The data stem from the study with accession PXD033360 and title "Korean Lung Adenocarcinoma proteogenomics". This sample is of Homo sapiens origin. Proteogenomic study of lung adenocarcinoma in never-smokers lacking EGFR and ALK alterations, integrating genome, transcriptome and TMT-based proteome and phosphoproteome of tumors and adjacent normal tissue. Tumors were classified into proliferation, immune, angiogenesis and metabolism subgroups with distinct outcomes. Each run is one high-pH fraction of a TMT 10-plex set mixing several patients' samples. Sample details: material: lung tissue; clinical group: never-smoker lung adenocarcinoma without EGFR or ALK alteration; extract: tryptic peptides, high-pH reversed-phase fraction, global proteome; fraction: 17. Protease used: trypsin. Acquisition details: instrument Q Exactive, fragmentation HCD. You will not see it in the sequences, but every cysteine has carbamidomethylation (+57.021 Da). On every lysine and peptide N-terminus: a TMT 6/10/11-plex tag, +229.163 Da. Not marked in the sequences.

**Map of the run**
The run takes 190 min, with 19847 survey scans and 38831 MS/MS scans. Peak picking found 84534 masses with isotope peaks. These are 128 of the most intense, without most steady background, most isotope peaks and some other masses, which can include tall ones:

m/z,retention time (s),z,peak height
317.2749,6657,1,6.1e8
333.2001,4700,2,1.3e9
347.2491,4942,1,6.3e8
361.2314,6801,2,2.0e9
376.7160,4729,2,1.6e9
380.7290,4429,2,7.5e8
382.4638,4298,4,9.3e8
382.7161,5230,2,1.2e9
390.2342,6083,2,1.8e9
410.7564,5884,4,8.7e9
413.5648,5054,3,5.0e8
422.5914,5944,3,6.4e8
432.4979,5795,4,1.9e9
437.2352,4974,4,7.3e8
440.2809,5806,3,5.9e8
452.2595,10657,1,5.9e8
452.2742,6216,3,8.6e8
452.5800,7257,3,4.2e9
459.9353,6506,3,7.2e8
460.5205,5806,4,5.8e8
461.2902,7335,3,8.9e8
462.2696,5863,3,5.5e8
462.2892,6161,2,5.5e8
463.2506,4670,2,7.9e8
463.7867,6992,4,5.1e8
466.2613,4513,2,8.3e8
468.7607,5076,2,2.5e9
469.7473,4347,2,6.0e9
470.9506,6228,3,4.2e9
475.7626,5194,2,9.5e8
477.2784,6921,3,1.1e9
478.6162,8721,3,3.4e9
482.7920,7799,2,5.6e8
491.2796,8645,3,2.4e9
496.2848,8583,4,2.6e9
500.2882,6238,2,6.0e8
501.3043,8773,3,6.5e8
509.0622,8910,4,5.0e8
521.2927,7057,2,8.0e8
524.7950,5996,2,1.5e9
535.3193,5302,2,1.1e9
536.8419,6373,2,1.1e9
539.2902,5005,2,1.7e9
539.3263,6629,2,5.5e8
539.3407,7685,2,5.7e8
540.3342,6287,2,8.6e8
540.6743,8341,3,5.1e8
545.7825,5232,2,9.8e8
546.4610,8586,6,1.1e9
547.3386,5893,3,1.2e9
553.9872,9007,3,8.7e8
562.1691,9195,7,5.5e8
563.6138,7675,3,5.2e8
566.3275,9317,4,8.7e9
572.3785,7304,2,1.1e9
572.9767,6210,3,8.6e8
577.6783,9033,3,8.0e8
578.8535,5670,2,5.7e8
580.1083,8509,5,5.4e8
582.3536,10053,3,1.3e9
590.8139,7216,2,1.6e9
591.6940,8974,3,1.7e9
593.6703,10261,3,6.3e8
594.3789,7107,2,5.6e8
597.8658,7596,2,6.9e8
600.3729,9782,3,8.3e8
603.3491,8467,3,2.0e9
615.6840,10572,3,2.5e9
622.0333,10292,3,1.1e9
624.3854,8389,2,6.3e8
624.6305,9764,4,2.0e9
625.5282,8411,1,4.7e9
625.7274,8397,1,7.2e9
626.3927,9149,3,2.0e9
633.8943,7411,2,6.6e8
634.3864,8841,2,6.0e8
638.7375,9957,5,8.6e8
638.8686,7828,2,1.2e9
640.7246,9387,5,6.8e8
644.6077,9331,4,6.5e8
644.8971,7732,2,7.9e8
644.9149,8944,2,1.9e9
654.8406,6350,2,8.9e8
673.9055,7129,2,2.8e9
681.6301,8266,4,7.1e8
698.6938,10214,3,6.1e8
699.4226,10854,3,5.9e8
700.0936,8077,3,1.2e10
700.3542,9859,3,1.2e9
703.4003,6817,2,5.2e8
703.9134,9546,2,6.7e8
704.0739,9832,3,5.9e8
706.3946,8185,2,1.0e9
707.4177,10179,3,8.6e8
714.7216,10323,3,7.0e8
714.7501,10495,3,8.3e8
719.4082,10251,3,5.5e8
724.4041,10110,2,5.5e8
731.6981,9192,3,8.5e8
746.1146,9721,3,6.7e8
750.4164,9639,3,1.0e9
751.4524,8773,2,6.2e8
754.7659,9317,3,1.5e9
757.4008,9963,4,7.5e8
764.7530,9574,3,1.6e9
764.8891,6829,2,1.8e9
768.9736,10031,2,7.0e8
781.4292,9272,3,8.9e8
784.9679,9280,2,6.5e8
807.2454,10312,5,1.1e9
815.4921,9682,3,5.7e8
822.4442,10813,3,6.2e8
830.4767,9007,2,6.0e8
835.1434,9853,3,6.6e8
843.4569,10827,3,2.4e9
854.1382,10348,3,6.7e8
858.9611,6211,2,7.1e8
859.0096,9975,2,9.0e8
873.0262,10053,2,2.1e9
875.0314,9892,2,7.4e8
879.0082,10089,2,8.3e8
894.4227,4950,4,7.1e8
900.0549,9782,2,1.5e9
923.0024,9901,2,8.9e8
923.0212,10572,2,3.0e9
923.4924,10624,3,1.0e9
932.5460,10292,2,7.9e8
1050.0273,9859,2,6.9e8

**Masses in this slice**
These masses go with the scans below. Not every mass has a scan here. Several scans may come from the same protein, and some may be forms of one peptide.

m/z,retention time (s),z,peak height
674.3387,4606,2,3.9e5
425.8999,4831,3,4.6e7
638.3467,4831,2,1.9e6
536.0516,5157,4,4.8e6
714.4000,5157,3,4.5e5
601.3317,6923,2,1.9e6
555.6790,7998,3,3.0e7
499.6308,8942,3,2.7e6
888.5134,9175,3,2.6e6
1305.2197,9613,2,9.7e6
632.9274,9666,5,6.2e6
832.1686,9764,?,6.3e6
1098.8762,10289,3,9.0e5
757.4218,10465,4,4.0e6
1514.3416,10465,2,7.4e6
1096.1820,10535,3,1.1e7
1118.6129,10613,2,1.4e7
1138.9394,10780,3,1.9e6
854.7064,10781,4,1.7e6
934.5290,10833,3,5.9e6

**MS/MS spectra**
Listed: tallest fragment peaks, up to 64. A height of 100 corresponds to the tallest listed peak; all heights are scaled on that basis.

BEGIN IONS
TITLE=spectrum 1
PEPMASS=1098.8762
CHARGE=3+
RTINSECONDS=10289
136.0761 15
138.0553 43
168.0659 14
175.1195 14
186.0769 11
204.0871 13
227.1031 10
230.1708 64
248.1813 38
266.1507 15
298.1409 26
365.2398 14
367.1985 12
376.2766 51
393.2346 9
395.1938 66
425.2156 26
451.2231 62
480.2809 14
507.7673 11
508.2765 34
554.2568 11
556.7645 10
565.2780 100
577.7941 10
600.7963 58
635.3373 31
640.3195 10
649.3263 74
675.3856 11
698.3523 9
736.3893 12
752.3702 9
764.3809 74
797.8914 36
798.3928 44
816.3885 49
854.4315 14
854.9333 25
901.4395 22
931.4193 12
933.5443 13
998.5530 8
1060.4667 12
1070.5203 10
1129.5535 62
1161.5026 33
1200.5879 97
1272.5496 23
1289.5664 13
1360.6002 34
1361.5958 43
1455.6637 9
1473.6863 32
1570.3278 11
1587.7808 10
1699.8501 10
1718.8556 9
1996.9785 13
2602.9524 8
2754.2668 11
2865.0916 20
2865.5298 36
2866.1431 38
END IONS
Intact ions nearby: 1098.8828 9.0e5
Hits:
1) YGGQEHLDAPPAELLLAQTEDYVEYSR selected as M+1 0.99
From: Pre-mRNA-splicing factor SLU7 (SLU7, O95391)
Peak assignments: [(175.1195, "y1"), (425.2156, "y3"), (554.2568, "y4"), (816.3885, "y6"), (931.4193, "y7"), (1060.4667, "y8"), (1161.5026, "y9"), (1289.5664, "y10"), (1360.6002, "y11"), (1473.6863, "y12"), (1699.8501, "y14"), (1996.9785, "y17"), (393.2346, "b1"), (635.3373, "b4"), (764.3809, "b5"), (901.4395, "b6"), (451.2231, "b6^2"), (507.7673, "b7^2"), (1129.5535, "b8"), (565.2780, "b8^2"), (1200.5879, "b9"), (600.7963, "b9^2"), (649.3263, "b10^2"), (797.8914, "b13^2"), (854.4315, "b14^2"), (1272.5496, "y10-NH3"), (1455.6637, "y12-H2O"), (556.7645, "b8-NH3^2"), (640.3195, "b10-H2O^2"), (365.2398, "a1"), (736.3893, "a5"), (266.1507, "int(APP)"), (298.1409, "int(PAE)"), (395.1938, "int(PPAE)"), (508.2765, "int(PPAEL)"), (136.0761, "immonium Y"), (230.1708, "intact tag"), (798.3928, "b13^2 13C"), (854.9333, "b14^2 13C"), (1361.5958, "y11 13C")]

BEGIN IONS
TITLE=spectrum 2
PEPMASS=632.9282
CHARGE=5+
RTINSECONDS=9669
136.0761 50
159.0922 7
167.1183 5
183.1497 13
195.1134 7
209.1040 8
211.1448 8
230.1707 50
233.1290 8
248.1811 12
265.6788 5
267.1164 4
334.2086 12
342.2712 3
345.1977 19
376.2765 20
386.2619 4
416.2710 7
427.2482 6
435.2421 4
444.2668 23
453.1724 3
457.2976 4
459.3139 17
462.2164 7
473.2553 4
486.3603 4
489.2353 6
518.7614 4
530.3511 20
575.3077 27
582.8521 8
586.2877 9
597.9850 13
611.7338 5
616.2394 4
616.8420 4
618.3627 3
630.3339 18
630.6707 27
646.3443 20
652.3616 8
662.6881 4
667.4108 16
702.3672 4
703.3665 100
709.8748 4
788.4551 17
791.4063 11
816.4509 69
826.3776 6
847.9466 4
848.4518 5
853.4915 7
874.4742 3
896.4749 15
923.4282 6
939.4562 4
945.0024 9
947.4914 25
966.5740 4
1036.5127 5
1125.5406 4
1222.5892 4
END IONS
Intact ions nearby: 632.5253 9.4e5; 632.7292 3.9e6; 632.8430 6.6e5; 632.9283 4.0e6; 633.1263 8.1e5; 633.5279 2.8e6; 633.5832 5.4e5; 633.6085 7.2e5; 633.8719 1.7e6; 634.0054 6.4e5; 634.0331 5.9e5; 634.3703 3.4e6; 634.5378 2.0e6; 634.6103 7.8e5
Hits:
1) DVMAGLMYPPPLYDAHELWHAM[Oxidation]K selected as M+1 0.70
From: Annexin A10 (ANXA10, Q9UJ72), if the peptide is right
Peak assignments: [(376.2765, "y1"), (345.1977, "b1"), (444.2668, "b2"), (575.3077, "b3"), (646.3443, "b4"), (703.3665, "b5"), (816.4509, "b6"), (947.4914, "b7"), (459.3139, "y2-CH4SO"), (530.3511, "y3-CH4SO"), (667.4108, "y4-CH4SO"), (853.4915, "y5-CH4SO"), (966.5740, "y6-CH4SO"), (416.2710, "a2"), (788.4551, "a6"), (167.1183, "int(PP-CO)"), (183.1497, "int(PL-CO)"), (195.1134, "int(PP)"), (209.1040, "int(AH)"), (211.1448, "int(PL)"), (453.1724, "int(DAHE)"), (489.2353, "int(PLYD)"), (586.2877, "int(PPLYD)"), (136.0761, "immonium Y"), (159.0922, "immonium W"), (230.1707, "intact tag")]

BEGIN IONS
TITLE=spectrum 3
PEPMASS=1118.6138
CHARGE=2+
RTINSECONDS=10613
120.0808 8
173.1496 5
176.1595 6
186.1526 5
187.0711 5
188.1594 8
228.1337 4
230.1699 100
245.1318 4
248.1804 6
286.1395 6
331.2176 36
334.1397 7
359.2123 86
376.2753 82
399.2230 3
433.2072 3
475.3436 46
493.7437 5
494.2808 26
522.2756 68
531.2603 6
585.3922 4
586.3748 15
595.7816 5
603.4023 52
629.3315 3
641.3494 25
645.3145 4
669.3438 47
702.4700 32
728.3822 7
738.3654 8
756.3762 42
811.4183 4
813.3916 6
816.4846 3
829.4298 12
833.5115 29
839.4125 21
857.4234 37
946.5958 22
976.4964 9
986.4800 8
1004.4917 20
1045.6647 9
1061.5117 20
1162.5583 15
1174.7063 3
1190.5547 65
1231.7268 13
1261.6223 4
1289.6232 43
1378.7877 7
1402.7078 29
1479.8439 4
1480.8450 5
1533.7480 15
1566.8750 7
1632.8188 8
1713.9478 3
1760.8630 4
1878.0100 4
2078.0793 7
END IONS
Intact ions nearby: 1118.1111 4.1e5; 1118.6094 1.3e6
Hits:
1) EYFSTFGEVLMVQVK selected as M+1 0.99
From: TAR DNA-binding protein 43 (TARDBP, Q13148)
Peak assignments: [(376.2753, "y1"), (475.3436, "y2"), (603.4023, "y3"), (702.4700, "y4"), (833.5115, "y5"), (946.5958, "y6"), (1045.6647, "y7"), (1174.7063, "y8"), (1231.7268, "y9"), (1378.7877, "y10"), (1479.8439, "y11"), (1566.8750, "y12"), (1713.9478, "y13"), (359.2123, "b1"), (522.2756, "b2"), (669.3438, "b3"), (756.3762, "b4"), (857.4234, "b5"), (1004.4917, "b6"), (1061.5117, "b7"), (1190.5547, "b8"), (1289.6232, "b9"), (1402.7078, "b10"), (1533.7480, "b11"), (1632.8188, "b12"), (1760.8630, "b13"), (585.3922, "y3-H2O"), (586.3748, "y3-NH3"), (816.4846, "y5-NH3"), (738.3654, "b4-H2O"), (839.4125, "b5-H2O"), (986.4800, "b6-H2O"), (331.2176, "a1"), (494.2808, "a2"), (641.3494, "a3"), (728.3822, "a4"), (829.4298, "a5"), (976.4964, "a6"), (1162.5583, "a8"), (1261.6223, "a9"), (187.0711, "int(GE)"), (228.1337, "int(VQ)"), (245.1318, "int(LM)"), (286.1395, "int(GEV)"), (334.1397, "int(FGE)"), (399.2230, "int(GEVL)"), (433.2072, "int(FGEV)"), (120.0808, "immonium F"), (230.1699, "intact tag"), (1480.8450, "y11 13C")]

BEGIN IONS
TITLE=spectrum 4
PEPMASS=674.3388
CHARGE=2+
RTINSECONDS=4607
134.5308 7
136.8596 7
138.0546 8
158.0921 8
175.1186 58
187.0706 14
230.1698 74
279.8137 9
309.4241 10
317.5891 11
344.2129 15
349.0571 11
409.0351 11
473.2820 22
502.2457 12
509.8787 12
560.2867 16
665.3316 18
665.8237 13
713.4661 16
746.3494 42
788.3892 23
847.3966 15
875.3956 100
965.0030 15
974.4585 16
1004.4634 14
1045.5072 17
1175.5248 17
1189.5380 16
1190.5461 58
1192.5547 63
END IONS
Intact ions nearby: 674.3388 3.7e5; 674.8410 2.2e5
Hits:
1) NSQ[Deamidated]GEEVAQR 0.98
From: Lamin-B1 (LMNB1, P20700)
Peak assignments: [(175.1186, "y1"), (473.2820, "y4"), (788.3892, "y7"), (1004.4634, "y9"), (344.2129, "b1"), (560.2867, "b3"), (746.3494, "b5"), (875.3956, "b6"), (974.4585, "b7"), (1045.5072, "b8"), (158.0921, "y1-NH3"), (847.3966, "a6"), (665.3316, "p-H2O^2"), (665.8237, "p-NH3^2"), (187.0706, "int(Q[Deamidated]G)"), (230.1698, "intact tag")]

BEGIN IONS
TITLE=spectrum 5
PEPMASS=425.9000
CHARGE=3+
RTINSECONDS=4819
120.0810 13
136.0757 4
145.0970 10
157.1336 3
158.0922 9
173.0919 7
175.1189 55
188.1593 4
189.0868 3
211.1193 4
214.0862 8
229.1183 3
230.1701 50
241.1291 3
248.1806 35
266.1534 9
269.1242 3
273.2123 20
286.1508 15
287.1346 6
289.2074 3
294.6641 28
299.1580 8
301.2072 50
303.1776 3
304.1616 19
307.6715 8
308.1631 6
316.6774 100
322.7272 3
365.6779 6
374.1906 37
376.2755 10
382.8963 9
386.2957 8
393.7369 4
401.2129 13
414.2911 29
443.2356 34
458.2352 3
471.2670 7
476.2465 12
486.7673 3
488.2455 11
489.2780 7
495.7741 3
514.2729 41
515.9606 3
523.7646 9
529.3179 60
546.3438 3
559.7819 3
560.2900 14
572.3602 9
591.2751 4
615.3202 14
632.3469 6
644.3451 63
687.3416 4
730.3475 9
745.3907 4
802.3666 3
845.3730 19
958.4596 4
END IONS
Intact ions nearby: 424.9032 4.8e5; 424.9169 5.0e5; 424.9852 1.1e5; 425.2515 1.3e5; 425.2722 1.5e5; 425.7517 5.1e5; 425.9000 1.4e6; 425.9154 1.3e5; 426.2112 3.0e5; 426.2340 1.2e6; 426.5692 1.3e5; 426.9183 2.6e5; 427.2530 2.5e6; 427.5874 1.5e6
Hits:
1) ALDDTARER 0.99
From: Lamin-B1 (LMNB1, P20700)
Peak assignments: [(175.1189, "y1"), (304.1616, "y2"), (266.1534, "y4^2"), (632.3469, "y5"), (316.6774, "y5^2"), (374.1906, "y6^2"), (488.2455, "y8^2"), (301.2072, "b1"), (414.2911, "b2"), (529.3179, "b3"), (644.3451, "b4"), (745.3907, "b5"), (486.7673, "b7^2"), (158.0922, "y1-NH3"), (286.1508, "y2-H2O"), (287.1346, "y2-NH3"), (443.2356, "y3-NH3"), (514.2729, "y4-NH3"), (615.3202, "y5-NH3"), (307.6715, "y5-H2O^2"), (308.1631, "y5-NH3^2"), (730.3475, "y6-NH3"), (365.6779, "y6-NH3^2"), (845.3730, "y7-NH3"), (958.4596, "y8-NH3"), (273.2123, "a1"), (386.2957, "a2"), (145.0970, "int(TA-CO)"), (173.0919, "int(TA)"), (229.1183, "int(LD)"), (458.2352, "int(TARE)"), (230.1701, "intact tag")]

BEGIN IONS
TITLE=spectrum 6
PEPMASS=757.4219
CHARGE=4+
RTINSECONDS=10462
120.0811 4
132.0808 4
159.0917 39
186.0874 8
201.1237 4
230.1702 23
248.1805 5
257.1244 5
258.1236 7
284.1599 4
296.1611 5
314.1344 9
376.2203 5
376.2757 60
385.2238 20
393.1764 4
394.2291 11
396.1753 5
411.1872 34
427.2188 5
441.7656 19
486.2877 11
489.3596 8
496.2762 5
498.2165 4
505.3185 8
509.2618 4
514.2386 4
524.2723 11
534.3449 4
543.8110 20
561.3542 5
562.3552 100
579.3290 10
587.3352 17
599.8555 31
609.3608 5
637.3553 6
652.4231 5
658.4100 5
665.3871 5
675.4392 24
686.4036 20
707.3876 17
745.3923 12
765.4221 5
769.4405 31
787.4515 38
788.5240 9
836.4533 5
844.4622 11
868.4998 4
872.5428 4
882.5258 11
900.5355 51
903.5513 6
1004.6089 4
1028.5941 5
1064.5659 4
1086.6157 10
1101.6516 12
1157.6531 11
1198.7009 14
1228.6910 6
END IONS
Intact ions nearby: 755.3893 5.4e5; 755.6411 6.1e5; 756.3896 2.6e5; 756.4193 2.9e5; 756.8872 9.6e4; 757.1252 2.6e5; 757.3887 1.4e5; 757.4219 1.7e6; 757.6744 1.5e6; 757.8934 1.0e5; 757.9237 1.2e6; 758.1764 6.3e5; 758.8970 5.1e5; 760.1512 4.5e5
Hits:
1) AGQTVTIWAANAGVTASPPTDLIWK 0.99
From: Lamin-B1 (LMNB1, P20700)
Peak assignments: [(376.2757, "y1"), (562.3552, "y2"), (675.4392, "y3"), (788.5240, "y4"), (903.5513, "y5"), (1101.6516, "y7"), (1198.7009, "y8"), (599.8555, "y8^2"), (486.2877, "b3"), (587.3352, "b4"), (686.4036, "b5"), (787.4515, "b6"), (900.5355, "b7"), (1086.6157, "b8"), (1157.6531, "b9"), (1228.6910, "b10"), (658.4100, "y3-NH3"), (769.4405, "b6-H2O"), (882.5258, "b7-H2O"), (872.5428, "a7"), (186.0874, "int(GQ)"), (201.1237, "int(TV)"), (257.1244, "int(AAN)"), (258.1236, "int(WA)"), (296.1611, "int(PPT)"), (314.1344, "int(PTD)"), (411.1872, "int(PPTD)"), (427.2188, "int(PTDL)"), (524.2723, "int(PPTDL)"), (637.3553, "int(PPTDLI)"), (159.0917, "immonium W"), (230.1702, "intact tag")]

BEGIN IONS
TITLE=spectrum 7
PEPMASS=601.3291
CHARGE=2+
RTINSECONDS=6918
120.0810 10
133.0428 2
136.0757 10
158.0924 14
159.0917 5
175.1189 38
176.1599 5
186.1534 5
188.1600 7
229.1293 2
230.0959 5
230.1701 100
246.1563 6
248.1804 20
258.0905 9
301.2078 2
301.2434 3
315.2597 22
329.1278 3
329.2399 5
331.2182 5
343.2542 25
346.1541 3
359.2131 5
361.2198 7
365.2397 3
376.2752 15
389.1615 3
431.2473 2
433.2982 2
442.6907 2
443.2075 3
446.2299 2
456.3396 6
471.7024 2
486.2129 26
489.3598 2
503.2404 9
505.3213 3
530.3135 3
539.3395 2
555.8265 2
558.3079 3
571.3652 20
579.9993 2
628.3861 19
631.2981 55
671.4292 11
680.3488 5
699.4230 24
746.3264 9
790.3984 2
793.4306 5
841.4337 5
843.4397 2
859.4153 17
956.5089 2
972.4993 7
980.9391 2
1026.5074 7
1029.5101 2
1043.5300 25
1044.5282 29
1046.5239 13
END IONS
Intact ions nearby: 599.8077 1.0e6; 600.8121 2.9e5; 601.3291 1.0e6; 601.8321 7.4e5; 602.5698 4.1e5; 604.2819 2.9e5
Hits:
1) IIDGAPCAR 0.99
From: Kallikrein-7 (KLK7, P49862)
Peak assignments: [(175.1189, "y1"), (246.1563, "y2"), (503.2404, "y4"), (631.2981, "y6"), (746.3264, "y7"), (859.4153, "y8"), (343.2542, "b1"), (456.3396, "b2"), (571.3652, "b3"), (628.3861, "b4"), (699.4230, "b5"), (956.5089, "b7"), (158.0924, "y1-NH3"), (229.1293, "y2-NH3"), (389.1615, "y3-NH3"), (486.2129, "y4-NH3"), (315.2597, "a1"), (671.4292, "a5"), (230.0959, "int(PC-CO)"), (258.0905, "int(PC)"), (329.1278, "int(APC)"), (133.0428, "immonium C(cam)"), (230.1701, "intact tag")]

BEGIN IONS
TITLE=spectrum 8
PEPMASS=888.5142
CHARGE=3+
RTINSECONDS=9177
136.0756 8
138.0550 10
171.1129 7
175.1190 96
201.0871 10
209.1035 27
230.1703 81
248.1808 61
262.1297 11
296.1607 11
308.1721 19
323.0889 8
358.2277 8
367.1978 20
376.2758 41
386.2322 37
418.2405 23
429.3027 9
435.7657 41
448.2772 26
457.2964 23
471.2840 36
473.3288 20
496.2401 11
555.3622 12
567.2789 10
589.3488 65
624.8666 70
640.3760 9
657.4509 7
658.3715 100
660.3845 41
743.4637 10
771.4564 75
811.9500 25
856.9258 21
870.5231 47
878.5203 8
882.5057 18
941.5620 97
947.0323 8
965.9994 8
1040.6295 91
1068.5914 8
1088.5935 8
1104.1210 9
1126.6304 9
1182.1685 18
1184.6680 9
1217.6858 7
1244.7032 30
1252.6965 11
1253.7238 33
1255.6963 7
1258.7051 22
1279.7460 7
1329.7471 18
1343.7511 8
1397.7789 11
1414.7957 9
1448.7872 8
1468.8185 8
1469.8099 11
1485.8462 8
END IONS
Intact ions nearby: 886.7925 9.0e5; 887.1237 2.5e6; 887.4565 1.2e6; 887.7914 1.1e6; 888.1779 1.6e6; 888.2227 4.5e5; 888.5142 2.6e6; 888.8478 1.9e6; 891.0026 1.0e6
Hits:
1) AGVSNIVAVHAAVTGLSVEEVVRR selected as M+1 0.99
From: Tryptophan--tRNA ligase, mitochondrial (WARS2, Q9UGM6)
Peak assignments: [(175.1190, "y1"), (1244.7032, "y11"), (1343.7511, "y12"), (1414.7957, "y13"), (1485.8462, "y14"), (811.9500, "y15^2"), (358.2277, "b2"), (457.2964, "b3"), (658.3715, "b5"), (771.4564, "b6"), (870.5231, "b7"), (941.5620, "b8"), (1040.6295, "b9"), (589.3488, "b10^2"), (624.8666, "b11^2"), (660.3845, "b12^2"), (1126.6304, "y10-NH3"), (1397.7789, "y13-NH3"), (1468.8185, "y14-NH3"), (429.3027, "a3"), (743.4637, "a6"), (882.5057, "p-NH3^3"), (171.1129, "int(VA)"), (209.1035, "int(HA)"), (308.1721, "int(AVH)"), (230.1703, "intact tag"), (1469.8099, "y14-NH3 13C")]

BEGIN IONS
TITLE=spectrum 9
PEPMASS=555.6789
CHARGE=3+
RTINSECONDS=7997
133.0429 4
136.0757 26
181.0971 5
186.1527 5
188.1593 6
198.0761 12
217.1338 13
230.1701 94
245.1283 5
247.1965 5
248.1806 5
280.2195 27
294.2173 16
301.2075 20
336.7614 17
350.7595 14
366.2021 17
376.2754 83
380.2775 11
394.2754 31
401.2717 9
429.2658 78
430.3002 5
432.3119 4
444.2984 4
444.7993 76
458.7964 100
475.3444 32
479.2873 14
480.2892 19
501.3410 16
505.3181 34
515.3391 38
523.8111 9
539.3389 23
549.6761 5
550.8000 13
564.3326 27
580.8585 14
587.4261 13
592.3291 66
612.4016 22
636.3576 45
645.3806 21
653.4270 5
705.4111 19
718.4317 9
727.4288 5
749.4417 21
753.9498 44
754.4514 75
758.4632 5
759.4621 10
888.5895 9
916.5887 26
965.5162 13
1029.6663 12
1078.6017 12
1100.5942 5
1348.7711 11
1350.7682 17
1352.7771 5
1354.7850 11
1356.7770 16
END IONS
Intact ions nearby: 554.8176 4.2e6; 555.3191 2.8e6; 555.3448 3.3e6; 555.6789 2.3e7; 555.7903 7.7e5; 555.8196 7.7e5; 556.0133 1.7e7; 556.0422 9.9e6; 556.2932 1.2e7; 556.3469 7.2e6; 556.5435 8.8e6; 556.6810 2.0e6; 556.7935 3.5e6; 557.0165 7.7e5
Hits:
1) KLSEIMEK 0.99
From: Adenylate kinase isoenzyme 1 (AK1, P00568)
Peak assignments: [(376.2754, "y1"), (505.3181, "y2"), (636.3576, "y3"), (749.4417, "y4"), (965.5162, "y6"), (1078.6017, "y7"), (587.4261, "b1"), (294.2173, "b1^2"), (350.7595, "b2^2"), (394.2754, "b3^2"), (916.5887, "b4"), (458.7964, "b4^2"), (1029.6663, "b5"), (515.3391, "b5^2"), (580.8585, "b6^2"), (645.3806, "b7^2"), (888.5895, "a4"), (549.6761, "p-H2O^3"), (230.1701, "intact tag")]

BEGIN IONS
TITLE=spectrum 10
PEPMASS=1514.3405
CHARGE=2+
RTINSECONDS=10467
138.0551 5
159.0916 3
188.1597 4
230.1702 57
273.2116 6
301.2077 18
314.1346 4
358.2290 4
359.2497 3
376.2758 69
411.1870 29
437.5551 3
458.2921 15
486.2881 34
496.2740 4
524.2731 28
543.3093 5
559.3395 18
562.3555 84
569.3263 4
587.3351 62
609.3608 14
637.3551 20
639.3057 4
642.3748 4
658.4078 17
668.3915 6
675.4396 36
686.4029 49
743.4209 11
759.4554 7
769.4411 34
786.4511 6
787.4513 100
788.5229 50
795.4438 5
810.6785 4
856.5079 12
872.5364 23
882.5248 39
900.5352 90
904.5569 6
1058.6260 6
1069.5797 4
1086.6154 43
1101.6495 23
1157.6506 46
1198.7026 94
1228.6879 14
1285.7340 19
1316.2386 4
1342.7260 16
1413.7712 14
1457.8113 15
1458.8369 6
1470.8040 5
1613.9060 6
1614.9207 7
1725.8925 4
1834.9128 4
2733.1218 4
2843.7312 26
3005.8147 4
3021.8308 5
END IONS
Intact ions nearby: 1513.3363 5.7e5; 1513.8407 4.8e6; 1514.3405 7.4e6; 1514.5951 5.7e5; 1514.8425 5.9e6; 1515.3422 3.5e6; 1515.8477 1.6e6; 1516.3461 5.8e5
Hits:
1) AGQTVTIWAANAGVTASPPTDLIWK selected as M+1 0.99
From: Lamin-B1 (LMNB1, P20700)
Peak assignments: [(376.2758, "y1"), (562.3555, "y2"), (675.4396, "y3"), (788.5229, "y4"), (1101.6495, "y7"), (1198.7026, "y8"), (1285.7340, "y9"), (1457.8113, "y11"), (1613.9060, "y13"), (301.2077, "b1"), (358.2290, "b2"), (486.2881, "b3"), (587.3351, "b4"), (686.4029, "b5"), (787.4513, "b6"), (900.5352, "b7"), (1086.6154, "b8"), (1157.6506, "b9"), (1228.6879, "b10"), (1342.7260, "b11"), (1413.7712, "b12"), (359.2497, "y1-NH3"), (658.4078, "y3-NH3"), (569.3263, "b4-H2O"), (668.3915, "b5-H2O"), (769.4411, "b6-H2O"), (882.5248, "b7-H2O"), (1069.5797, "b8-NH3"), (273.2116, "a1"), (458.2921, "a3"), (559.3395, "a4"), (759.4554, "a6"), (872.5364, "a7"), (1058.6260, "a8"), (314.1346, "int(PTD)"), (411.1870, "int(PPTD)"), (524.2731, "int(PPTDL)"), (637.3551, "int(PPTDLI)"), (159.0916, "immonium W"), (230.1702, "intact tag"), (1614.9207, "y13 13C")]

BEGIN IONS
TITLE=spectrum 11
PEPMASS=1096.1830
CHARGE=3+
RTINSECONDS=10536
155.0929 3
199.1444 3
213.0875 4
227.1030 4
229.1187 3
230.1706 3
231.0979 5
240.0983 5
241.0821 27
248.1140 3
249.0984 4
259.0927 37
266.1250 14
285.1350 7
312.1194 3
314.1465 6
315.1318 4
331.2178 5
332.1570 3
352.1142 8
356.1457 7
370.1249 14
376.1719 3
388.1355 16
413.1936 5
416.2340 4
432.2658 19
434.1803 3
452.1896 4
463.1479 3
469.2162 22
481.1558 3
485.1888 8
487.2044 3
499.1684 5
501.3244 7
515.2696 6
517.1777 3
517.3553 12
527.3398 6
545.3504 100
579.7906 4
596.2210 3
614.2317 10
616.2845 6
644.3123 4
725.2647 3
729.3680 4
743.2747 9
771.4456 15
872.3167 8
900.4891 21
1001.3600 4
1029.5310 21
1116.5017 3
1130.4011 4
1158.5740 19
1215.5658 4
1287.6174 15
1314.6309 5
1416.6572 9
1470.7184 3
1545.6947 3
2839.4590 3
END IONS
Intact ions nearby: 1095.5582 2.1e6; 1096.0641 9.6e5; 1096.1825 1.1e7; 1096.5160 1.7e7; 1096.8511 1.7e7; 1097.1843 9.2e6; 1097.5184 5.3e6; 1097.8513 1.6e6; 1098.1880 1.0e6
Hits:
1) TTIPEEEEEEEEAAGVVVEEELFHQQG 0.99
From: Lamin-B1 (LMNB1, P20700)
Peak assignments: [(332.1570, "y3"), (469.2162, "y4"), (616.2845, "y5"), (729.3680, "y6"), (1116.5017, "y9"), (1215.5658, "y10"), (1314.6309, "y11"), (1470.7184, "y13"), (331.2178, "b1"), (432.2658, "b2"), (545.3504, "b3"), (771.4456, "b5"), (900.4891, "b6"), (1029.5310, "b7"), (1158.5740, "b8"), (1287.6174, "b9"), (1416.6572, "b10"), (1545.6947, "b11"), (314.1465, "y3-H2O"), (315.1318, "y3-NH3"), (452.1896, "y4-NH3"), (527.3398, "b3-H2O"), (517.3553, "a3"), (199.1444, "int(VV)"), (227.1030, "int(PE)"), (229.1187, "int(VE)"), (231.0979, "int(EE-CO)"), (241.0821, "int(EE-H2O)"), (259.0927, "int(EE)"), (266.1250, "int(HQ)"), (285.1350, "int(FH)"), (356.1457, "int(PEE)"), (370.1249, "int(EEE-H2O)"), (388.1355, "int(EEE)"), (413.1936, "int(FHQ)"), (485.1888, "int(PEEE)"), (487.2044, "int(VEEE)"), (517.1777, "int(EEEE)"), (614.2317, "int(PEEEE)"), (743.2747, "int(PEEEEE)"), (230.1706, "intact tag")]

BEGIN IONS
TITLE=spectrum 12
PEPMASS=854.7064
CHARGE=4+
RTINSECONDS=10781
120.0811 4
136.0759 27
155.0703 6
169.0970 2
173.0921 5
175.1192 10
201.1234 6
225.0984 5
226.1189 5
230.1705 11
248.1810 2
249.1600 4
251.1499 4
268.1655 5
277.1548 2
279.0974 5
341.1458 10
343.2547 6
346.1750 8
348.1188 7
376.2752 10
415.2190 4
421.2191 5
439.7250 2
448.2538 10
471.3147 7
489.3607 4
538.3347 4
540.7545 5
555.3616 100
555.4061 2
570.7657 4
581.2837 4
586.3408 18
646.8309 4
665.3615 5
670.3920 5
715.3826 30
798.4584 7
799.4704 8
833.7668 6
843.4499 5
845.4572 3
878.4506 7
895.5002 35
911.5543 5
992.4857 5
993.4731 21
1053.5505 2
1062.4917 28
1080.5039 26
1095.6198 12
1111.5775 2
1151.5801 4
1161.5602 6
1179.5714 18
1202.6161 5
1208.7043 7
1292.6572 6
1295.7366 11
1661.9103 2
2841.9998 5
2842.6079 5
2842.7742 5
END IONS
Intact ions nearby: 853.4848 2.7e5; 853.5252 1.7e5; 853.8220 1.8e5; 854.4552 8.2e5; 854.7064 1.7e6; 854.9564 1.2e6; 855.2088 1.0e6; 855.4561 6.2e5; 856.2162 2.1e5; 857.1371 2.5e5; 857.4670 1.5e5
Hits:
1) LQDEYDSVLYSIVDLHSITVPQDPAVLR selected as M+1 0.99
From: Tryptophan--tRNA ligase, mitochondrial (WARS2, Q9UGM6)
Peak assignments: [(175.1192, "y1"), (555.3616, "y5"), (670.3920, "y6"), (895.5002, "y8"), (448.2538, "y8^2"), (1095.6198, "y10"), (1208.7043, "y11"), (1295.7366, "y12"), (343.2547, "b1"), (471.3147, "b2"), (586.3408, "b3"), (715.3826, "b4"), (878.4506, "b5"), (993.4731, "b6"), (1080.5039, "b7"), (1179.5714, "b8"), (1292.6572, "b9"), (538.3347, "y5-NH3"), (1062.4917, "b7-H2O"), (1161.5602, "b8-H2O"), (1202.6161, "b19-NH3^2"), (1151.5801, "a8"), (169.0970, "int(PA)"), (201.1234, "int(SI)"), (225.0984, "int(HS)"), (226.1189, "int(PQ)"), (249.1600, "int(LY-CO)"), (251.1499, "int(LH)"), (268.1655, "int(PAV)"), (277.1548, "int(LY)"), (279.0974, "int(YD)"), (341.1458, "int(PQD)"), (415.2190, "int(DSVL)"), (136.0759, "immonium Y"), (230.1705, "intact tag")]

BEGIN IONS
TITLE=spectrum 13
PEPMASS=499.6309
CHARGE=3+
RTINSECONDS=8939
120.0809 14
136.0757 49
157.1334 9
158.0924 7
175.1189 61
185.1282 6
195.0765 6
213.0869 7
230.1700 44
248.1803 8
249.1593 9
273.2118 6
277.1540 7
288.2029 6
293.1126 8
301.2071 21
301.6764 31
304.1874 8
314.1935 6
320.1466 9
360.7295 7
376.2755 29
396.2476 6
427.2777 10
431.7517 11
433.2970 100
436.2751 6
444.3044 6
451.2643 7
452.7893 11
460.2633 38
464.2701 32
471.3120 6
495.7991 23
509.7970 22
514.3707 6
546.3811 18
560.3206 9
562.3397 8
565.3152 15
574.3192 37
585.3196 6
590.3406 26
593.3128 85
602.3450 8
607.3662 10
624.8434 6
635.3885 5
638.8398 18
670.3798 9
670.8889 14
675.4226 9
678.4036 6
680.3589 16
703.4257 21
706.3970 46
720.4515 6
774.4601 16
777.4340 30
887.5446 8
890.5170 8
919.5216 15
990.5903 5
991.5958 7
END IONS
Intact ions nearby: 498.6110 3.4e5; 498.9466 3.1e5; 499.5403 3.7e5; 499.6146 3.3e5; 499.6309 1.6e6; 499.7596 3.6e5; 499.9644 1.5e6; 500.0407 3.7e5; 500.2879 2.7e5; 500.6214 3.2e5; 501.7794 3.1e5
Hits:
1) AYELALYLRR 0.99
From: a variant or close relative of Profilin-2 (PFN2, P35080)
Peak assignments: [(175.1189, "y1"), (444.3044, "y3"), (607.3662, "y4"), (304.1874, "y4^2"), (720.4515, "y5"), (360.7295, "y5^2"), (396.2476, "y6^2"), (452.7893, "y7^2"), (301.2071, "b1"), (464.2701, "b2"), (593.3128, "b3"), (706.3970, "b4"), (777.4340, "b5"), (890.5170, "b6"), (158.0924, "y1-NH3"), (314.1935, "y2-NH3"), (427.2777, "y3-NH3"), (590.3406, "y4-NH3"), (703.4257, "y5-NH3"), (774.4601, "y6-NH3"), (887.5446, "y7-NH3"), (273.2118, "a1"), (436.2751, "a2"), (565.3152, "a3"), (678.4036, "a4"), (157.1334, "int(LA-CO)"), (185.1282, "int(LA)"), (249.1593, "int(LY-CO)"), (277.1540, "int(LY)"), (293.1126, "int(YE)"), (136.0757, "immonium Y"), (230.1700, "intact tag")]

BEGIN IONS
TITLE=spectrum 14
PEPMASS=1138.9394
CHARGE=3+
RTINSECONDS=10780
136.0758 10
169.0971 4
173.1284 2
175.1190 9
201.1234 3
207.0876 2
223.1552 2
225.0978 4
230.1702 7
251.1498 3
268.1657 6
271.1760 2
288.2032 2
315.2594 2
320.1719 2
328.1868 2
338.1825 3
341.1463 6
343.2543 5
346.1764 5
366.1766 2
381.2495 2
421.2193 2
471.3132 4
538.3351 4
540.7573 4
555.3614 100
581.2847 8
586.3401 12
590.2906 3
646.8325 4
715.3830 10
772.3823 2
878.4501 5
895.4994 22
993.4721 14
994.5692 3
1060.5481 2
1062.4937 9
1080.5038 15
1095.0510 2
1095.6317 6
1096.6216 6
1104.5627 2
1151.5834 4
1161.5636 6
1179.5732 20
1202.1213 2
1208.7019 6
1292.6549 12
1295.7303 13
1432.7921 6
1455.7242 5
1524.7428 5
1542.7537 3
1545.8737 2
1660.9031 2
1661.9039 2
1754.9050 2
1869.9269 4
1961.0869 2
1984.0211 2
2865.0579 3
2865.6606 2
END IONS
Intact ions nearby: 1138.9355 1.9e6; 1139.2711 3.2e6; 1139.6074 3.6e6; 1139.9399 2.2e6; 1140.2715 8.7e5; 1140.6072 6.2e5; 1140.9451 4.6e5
Hits:
1) LQDEYDSVLYSIVDLHSITVPQDPAVLR 0.99
From: Tryptophan--tRNA ligase, mitochondrial (WARS2, Q9UGM6)
Peak assignments: [(175.1190, "y1"), (288.2032, "y2"), (555.3614, "y5"), (895.4994, "y8"), (994.5692, "y9"), (1208.7019, "y11"), (1295.7303, "y12"), (1432.7921, "y13"), (1545.8737, "y14"), (1660.9031, "y15"), (343.2543, "b1"), (471.3132, "b2"), (586.3401, "b3"), (715.3830, "b4"), (878.4501, "b5"), (993.4721, "b6"), (1080.5038, "b7"), (1179.5732, "b8"), (1292.6549, "b9"), (1455.7242, "b10"), (1542.7537, "b11"), (1754.9050, "b13"), (1869.9269, "b14"), (1060.5481, "b16^2"), (271.1760, "y2-NH3"), (538.3351, "y5-NH3"), (1062.4937, "b7-H2O"), (1161.5636, "b8-H2O"), (1524.7428, "b11-H2O"), (1095.0510, "b17-H2O^2"), (1202.1213, "b19-H2O^2"), (315.2594, "a1"), (1151.5834, "a8"), (169.0971, "int(PA)"), (173.1284, "int(SI-CO)"), (201.1234, "int(SI)"), (207.0876, "int(HS-H2O)"), (223.1552, "int(LH-CO)"), (225.0978, "int(HS)"), (251.1498, "int(LH)"), (268.1657, "int(PAV)"), (320.1719, "int(LHS-H2O)"), (328.1868, "int(IVD)"), (338.1825, "int(LHS)"), (341.1463, "int(PQD)"), (366.1766, "int(DLH)"), (381.2495, "int(PAVL)"), (136.0758, "immonium Y"), (230.1702, "intact tag"), (1661.9039, "y15 13C")]

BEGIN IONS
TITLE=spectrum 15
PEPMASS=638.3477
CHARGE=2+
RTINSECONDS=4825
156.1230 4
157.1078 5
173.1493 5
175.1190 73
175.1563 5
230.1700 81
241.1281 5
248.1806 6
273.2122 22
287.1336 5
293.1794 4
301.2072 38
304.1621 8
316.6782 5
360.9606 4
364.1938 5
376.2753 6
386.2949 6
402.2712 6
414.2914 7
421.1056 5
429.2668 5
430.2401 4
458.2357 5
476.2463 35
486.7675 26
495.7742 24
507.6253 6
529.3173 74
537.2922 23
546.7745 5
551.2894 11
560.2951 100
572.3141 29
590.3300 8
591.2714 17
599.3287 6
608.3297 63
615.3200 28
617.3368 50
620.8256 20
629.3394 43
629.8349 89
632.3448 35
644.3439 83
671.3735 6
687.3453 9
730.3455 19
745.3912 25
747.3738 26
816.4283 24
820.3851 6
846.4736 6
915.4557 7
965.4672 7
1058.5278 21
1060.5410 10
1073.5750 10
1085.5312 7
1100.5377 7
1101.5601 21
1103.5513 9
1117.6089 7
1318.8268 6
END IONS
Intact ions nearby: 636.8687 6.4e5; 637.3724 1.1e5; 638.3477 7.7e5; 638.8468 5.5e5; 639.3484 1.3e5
The same neutral mass as scan 5, in a different charge state and at about the same time. Shared peaks include scan 5's b3, b4, b5, b7^2, y1, y2, y5 and y5^2.
Hits:
1) ALDDTARER 0.99
From: Lamin-B1 (LMNB1, P20700)
Peak assignments: [(175.1190, "y1"), (304.1621, "y2"), (632.3448, "y5"), (316.6782, "y5^2"), (747.3738, "y6"), (301.2072, "b1"), (414.2914, "b2"), (529.3173, "b3"), (644.3439, "b4"), (745.3912, "b5"), (816.4283, "b6"), (486.7675, "b7^2"), (551.2894, "b8^2"), (157.1078, "y1-H2O"), (287.1336, "y2-NH3"), (615.3200, "y5-NH3"), (730.3455, "y6-NH3"), (273.2122, "a1"), (386.2949, "a2"), (629.3394, "p-H2O^2"), (629.8349, "p-NH3^2"), (458.2357, "int(TARE)"), (230.1700, "intact tag")]

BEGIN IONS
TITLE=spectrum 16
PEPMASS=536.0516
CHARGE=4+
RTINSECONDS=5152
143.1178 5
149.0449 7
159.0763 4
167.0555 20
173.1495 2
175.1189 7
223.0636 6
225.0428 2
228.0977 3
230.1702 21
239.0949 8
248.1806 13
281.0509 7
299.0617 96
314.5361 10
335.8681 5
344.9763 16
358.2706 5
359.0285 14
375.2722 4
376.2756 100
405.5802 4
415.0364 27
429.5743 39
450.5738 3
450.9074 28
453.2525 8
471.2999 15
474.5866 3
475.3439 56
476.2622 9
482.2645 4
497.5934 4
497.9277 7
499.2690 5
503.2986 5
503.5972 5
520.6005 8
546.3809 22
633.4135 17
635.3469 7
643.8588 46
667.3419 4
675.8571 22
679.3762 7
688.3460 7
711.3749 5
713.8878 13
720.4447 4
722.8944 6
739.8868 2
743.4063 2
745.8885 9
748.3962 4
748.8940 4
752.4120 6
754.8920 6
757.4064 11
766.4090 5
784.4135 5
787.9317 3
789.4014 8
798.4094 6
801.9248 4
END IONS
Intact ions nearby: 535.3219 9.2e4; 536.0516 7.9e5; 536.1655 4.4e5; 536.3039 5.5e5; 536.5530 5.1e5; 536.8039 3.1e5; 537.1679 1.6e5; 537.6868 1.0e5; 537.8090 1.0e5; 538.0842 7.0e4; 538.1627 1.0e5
Hits:
1) RKM[Oxidation]DETDASSAVK 0.99
From: TAR DNA-binding protein 43 (TARDBP, Q13148)
Peak assignments: [(376.2756, "y1"), (475.3439, "y2"), (546.3809, "y3"), (633.4135, "y4"), (720.4447, "y5"), (503.2986, "b4^2"), (335.8681, "b4^3"), (675.8571, "b7^2"), (450.9074, "b7^3"), (711.3749, "b8^2"), (474.5866, "b8^3"), (754.8920, "b9^2"), (503.5972, "b9^3"), (798.4094, "b10^2"), (667.3419, "b7-NH3^2"), (745.8885, "b9-H2O^2"), (789.4014, "b10-H2O^2"), (230.1702, "intact tag")]

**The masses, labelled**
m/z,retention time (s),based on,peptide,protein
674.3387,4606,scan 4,NSQ[Deamidated]GEEVAQR,LMNB1
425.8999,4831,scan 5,ALDDTARER,LMNB1
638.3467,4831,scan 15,ALDDTARER,LMNB1
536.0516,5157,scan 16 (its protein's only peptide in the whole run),RKM[Oxidation]DETDASSAVK,TARDBP (rests on one peptide)
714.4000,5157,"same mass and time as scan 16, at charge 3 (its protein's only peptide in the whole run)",RKM[Oxidation]DETDASSAVK,TARDBP (rests on one peptide)
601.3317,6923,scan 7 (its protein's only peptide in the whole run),IIDGAPCAR,KLK7 (rests on one peptide)
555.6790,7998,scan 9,KLSEIMEK,AK1
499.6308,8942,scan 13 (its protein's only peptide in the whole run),AYELALYLRR,a variant or close relative of PFN2 (rests on one peptide)
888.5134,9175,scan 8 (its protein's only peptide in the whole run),AGVSNIVAVHAAVTGLSVEEVVRR selected as M+1,WARS2 (rests on one peptide)
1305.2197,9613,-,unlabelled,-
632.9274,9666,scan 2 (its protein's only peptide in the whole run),DVMAGLMYPPPLYDAHELWHAM[Oxidation]K selected as M+1 (uncertain),"ANXA10, if the peptide is right (rests on one peptide)"
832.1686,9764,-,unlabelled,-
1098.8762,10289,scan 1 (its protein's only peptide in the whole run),YGGQEHLDAPPAELLLAQTEDYVEYSR selected as M+1,SLU7 (rests on one peptide)
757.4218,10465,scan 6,AGQTVTIWAANAGVTASPPTDLIWK,LMNB1
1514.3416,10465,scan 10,AGQTVTIWAANAGVTASPPTDLIWK selected as M+1,LMNB1
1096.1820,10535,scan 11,TTIPEEEEEEEEAAGVVVEEELFHQQG,LMNB1
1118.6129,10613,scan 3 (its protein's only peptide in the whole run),EYFSTFGEVLMVQVK selected as M+1,TARDBP (rests on one peptide)
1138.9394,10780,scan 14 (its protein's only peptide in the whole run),LQDEYDSVLYSIVDLHSITVPQDPAVLR,WARS2 (rests on one peptide)
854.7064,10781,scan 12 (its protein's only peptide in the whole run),LQDEYDSVLYSIVDLHSITVPQDPAVLR selected as M+1,WARS2 (rests on one peptide)
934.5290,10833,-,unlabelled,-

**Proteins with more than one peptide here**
- Scans 3 and 16: 2 peptides of TAR DNA-binding protein 43 (TARDBP, Q13148). These scans cover residues 83-95 and 122-136 of its 414 residues.
- Scans 4, 5, 6, 10, 11 and 15: 4 peptides of Lamin-B1 (LMNB1, P20700). These scans cover residues 92-100, 492-516, 533-542 and 548-574 of its 586 residues.
- Scans 8, 12 and 14: 2 peptides of Tryptophan--tRNA ligase, mitochondrial (WARS2, Q9UGM6). These scans cover residues 62-89 and 270-293 of its 360 residues.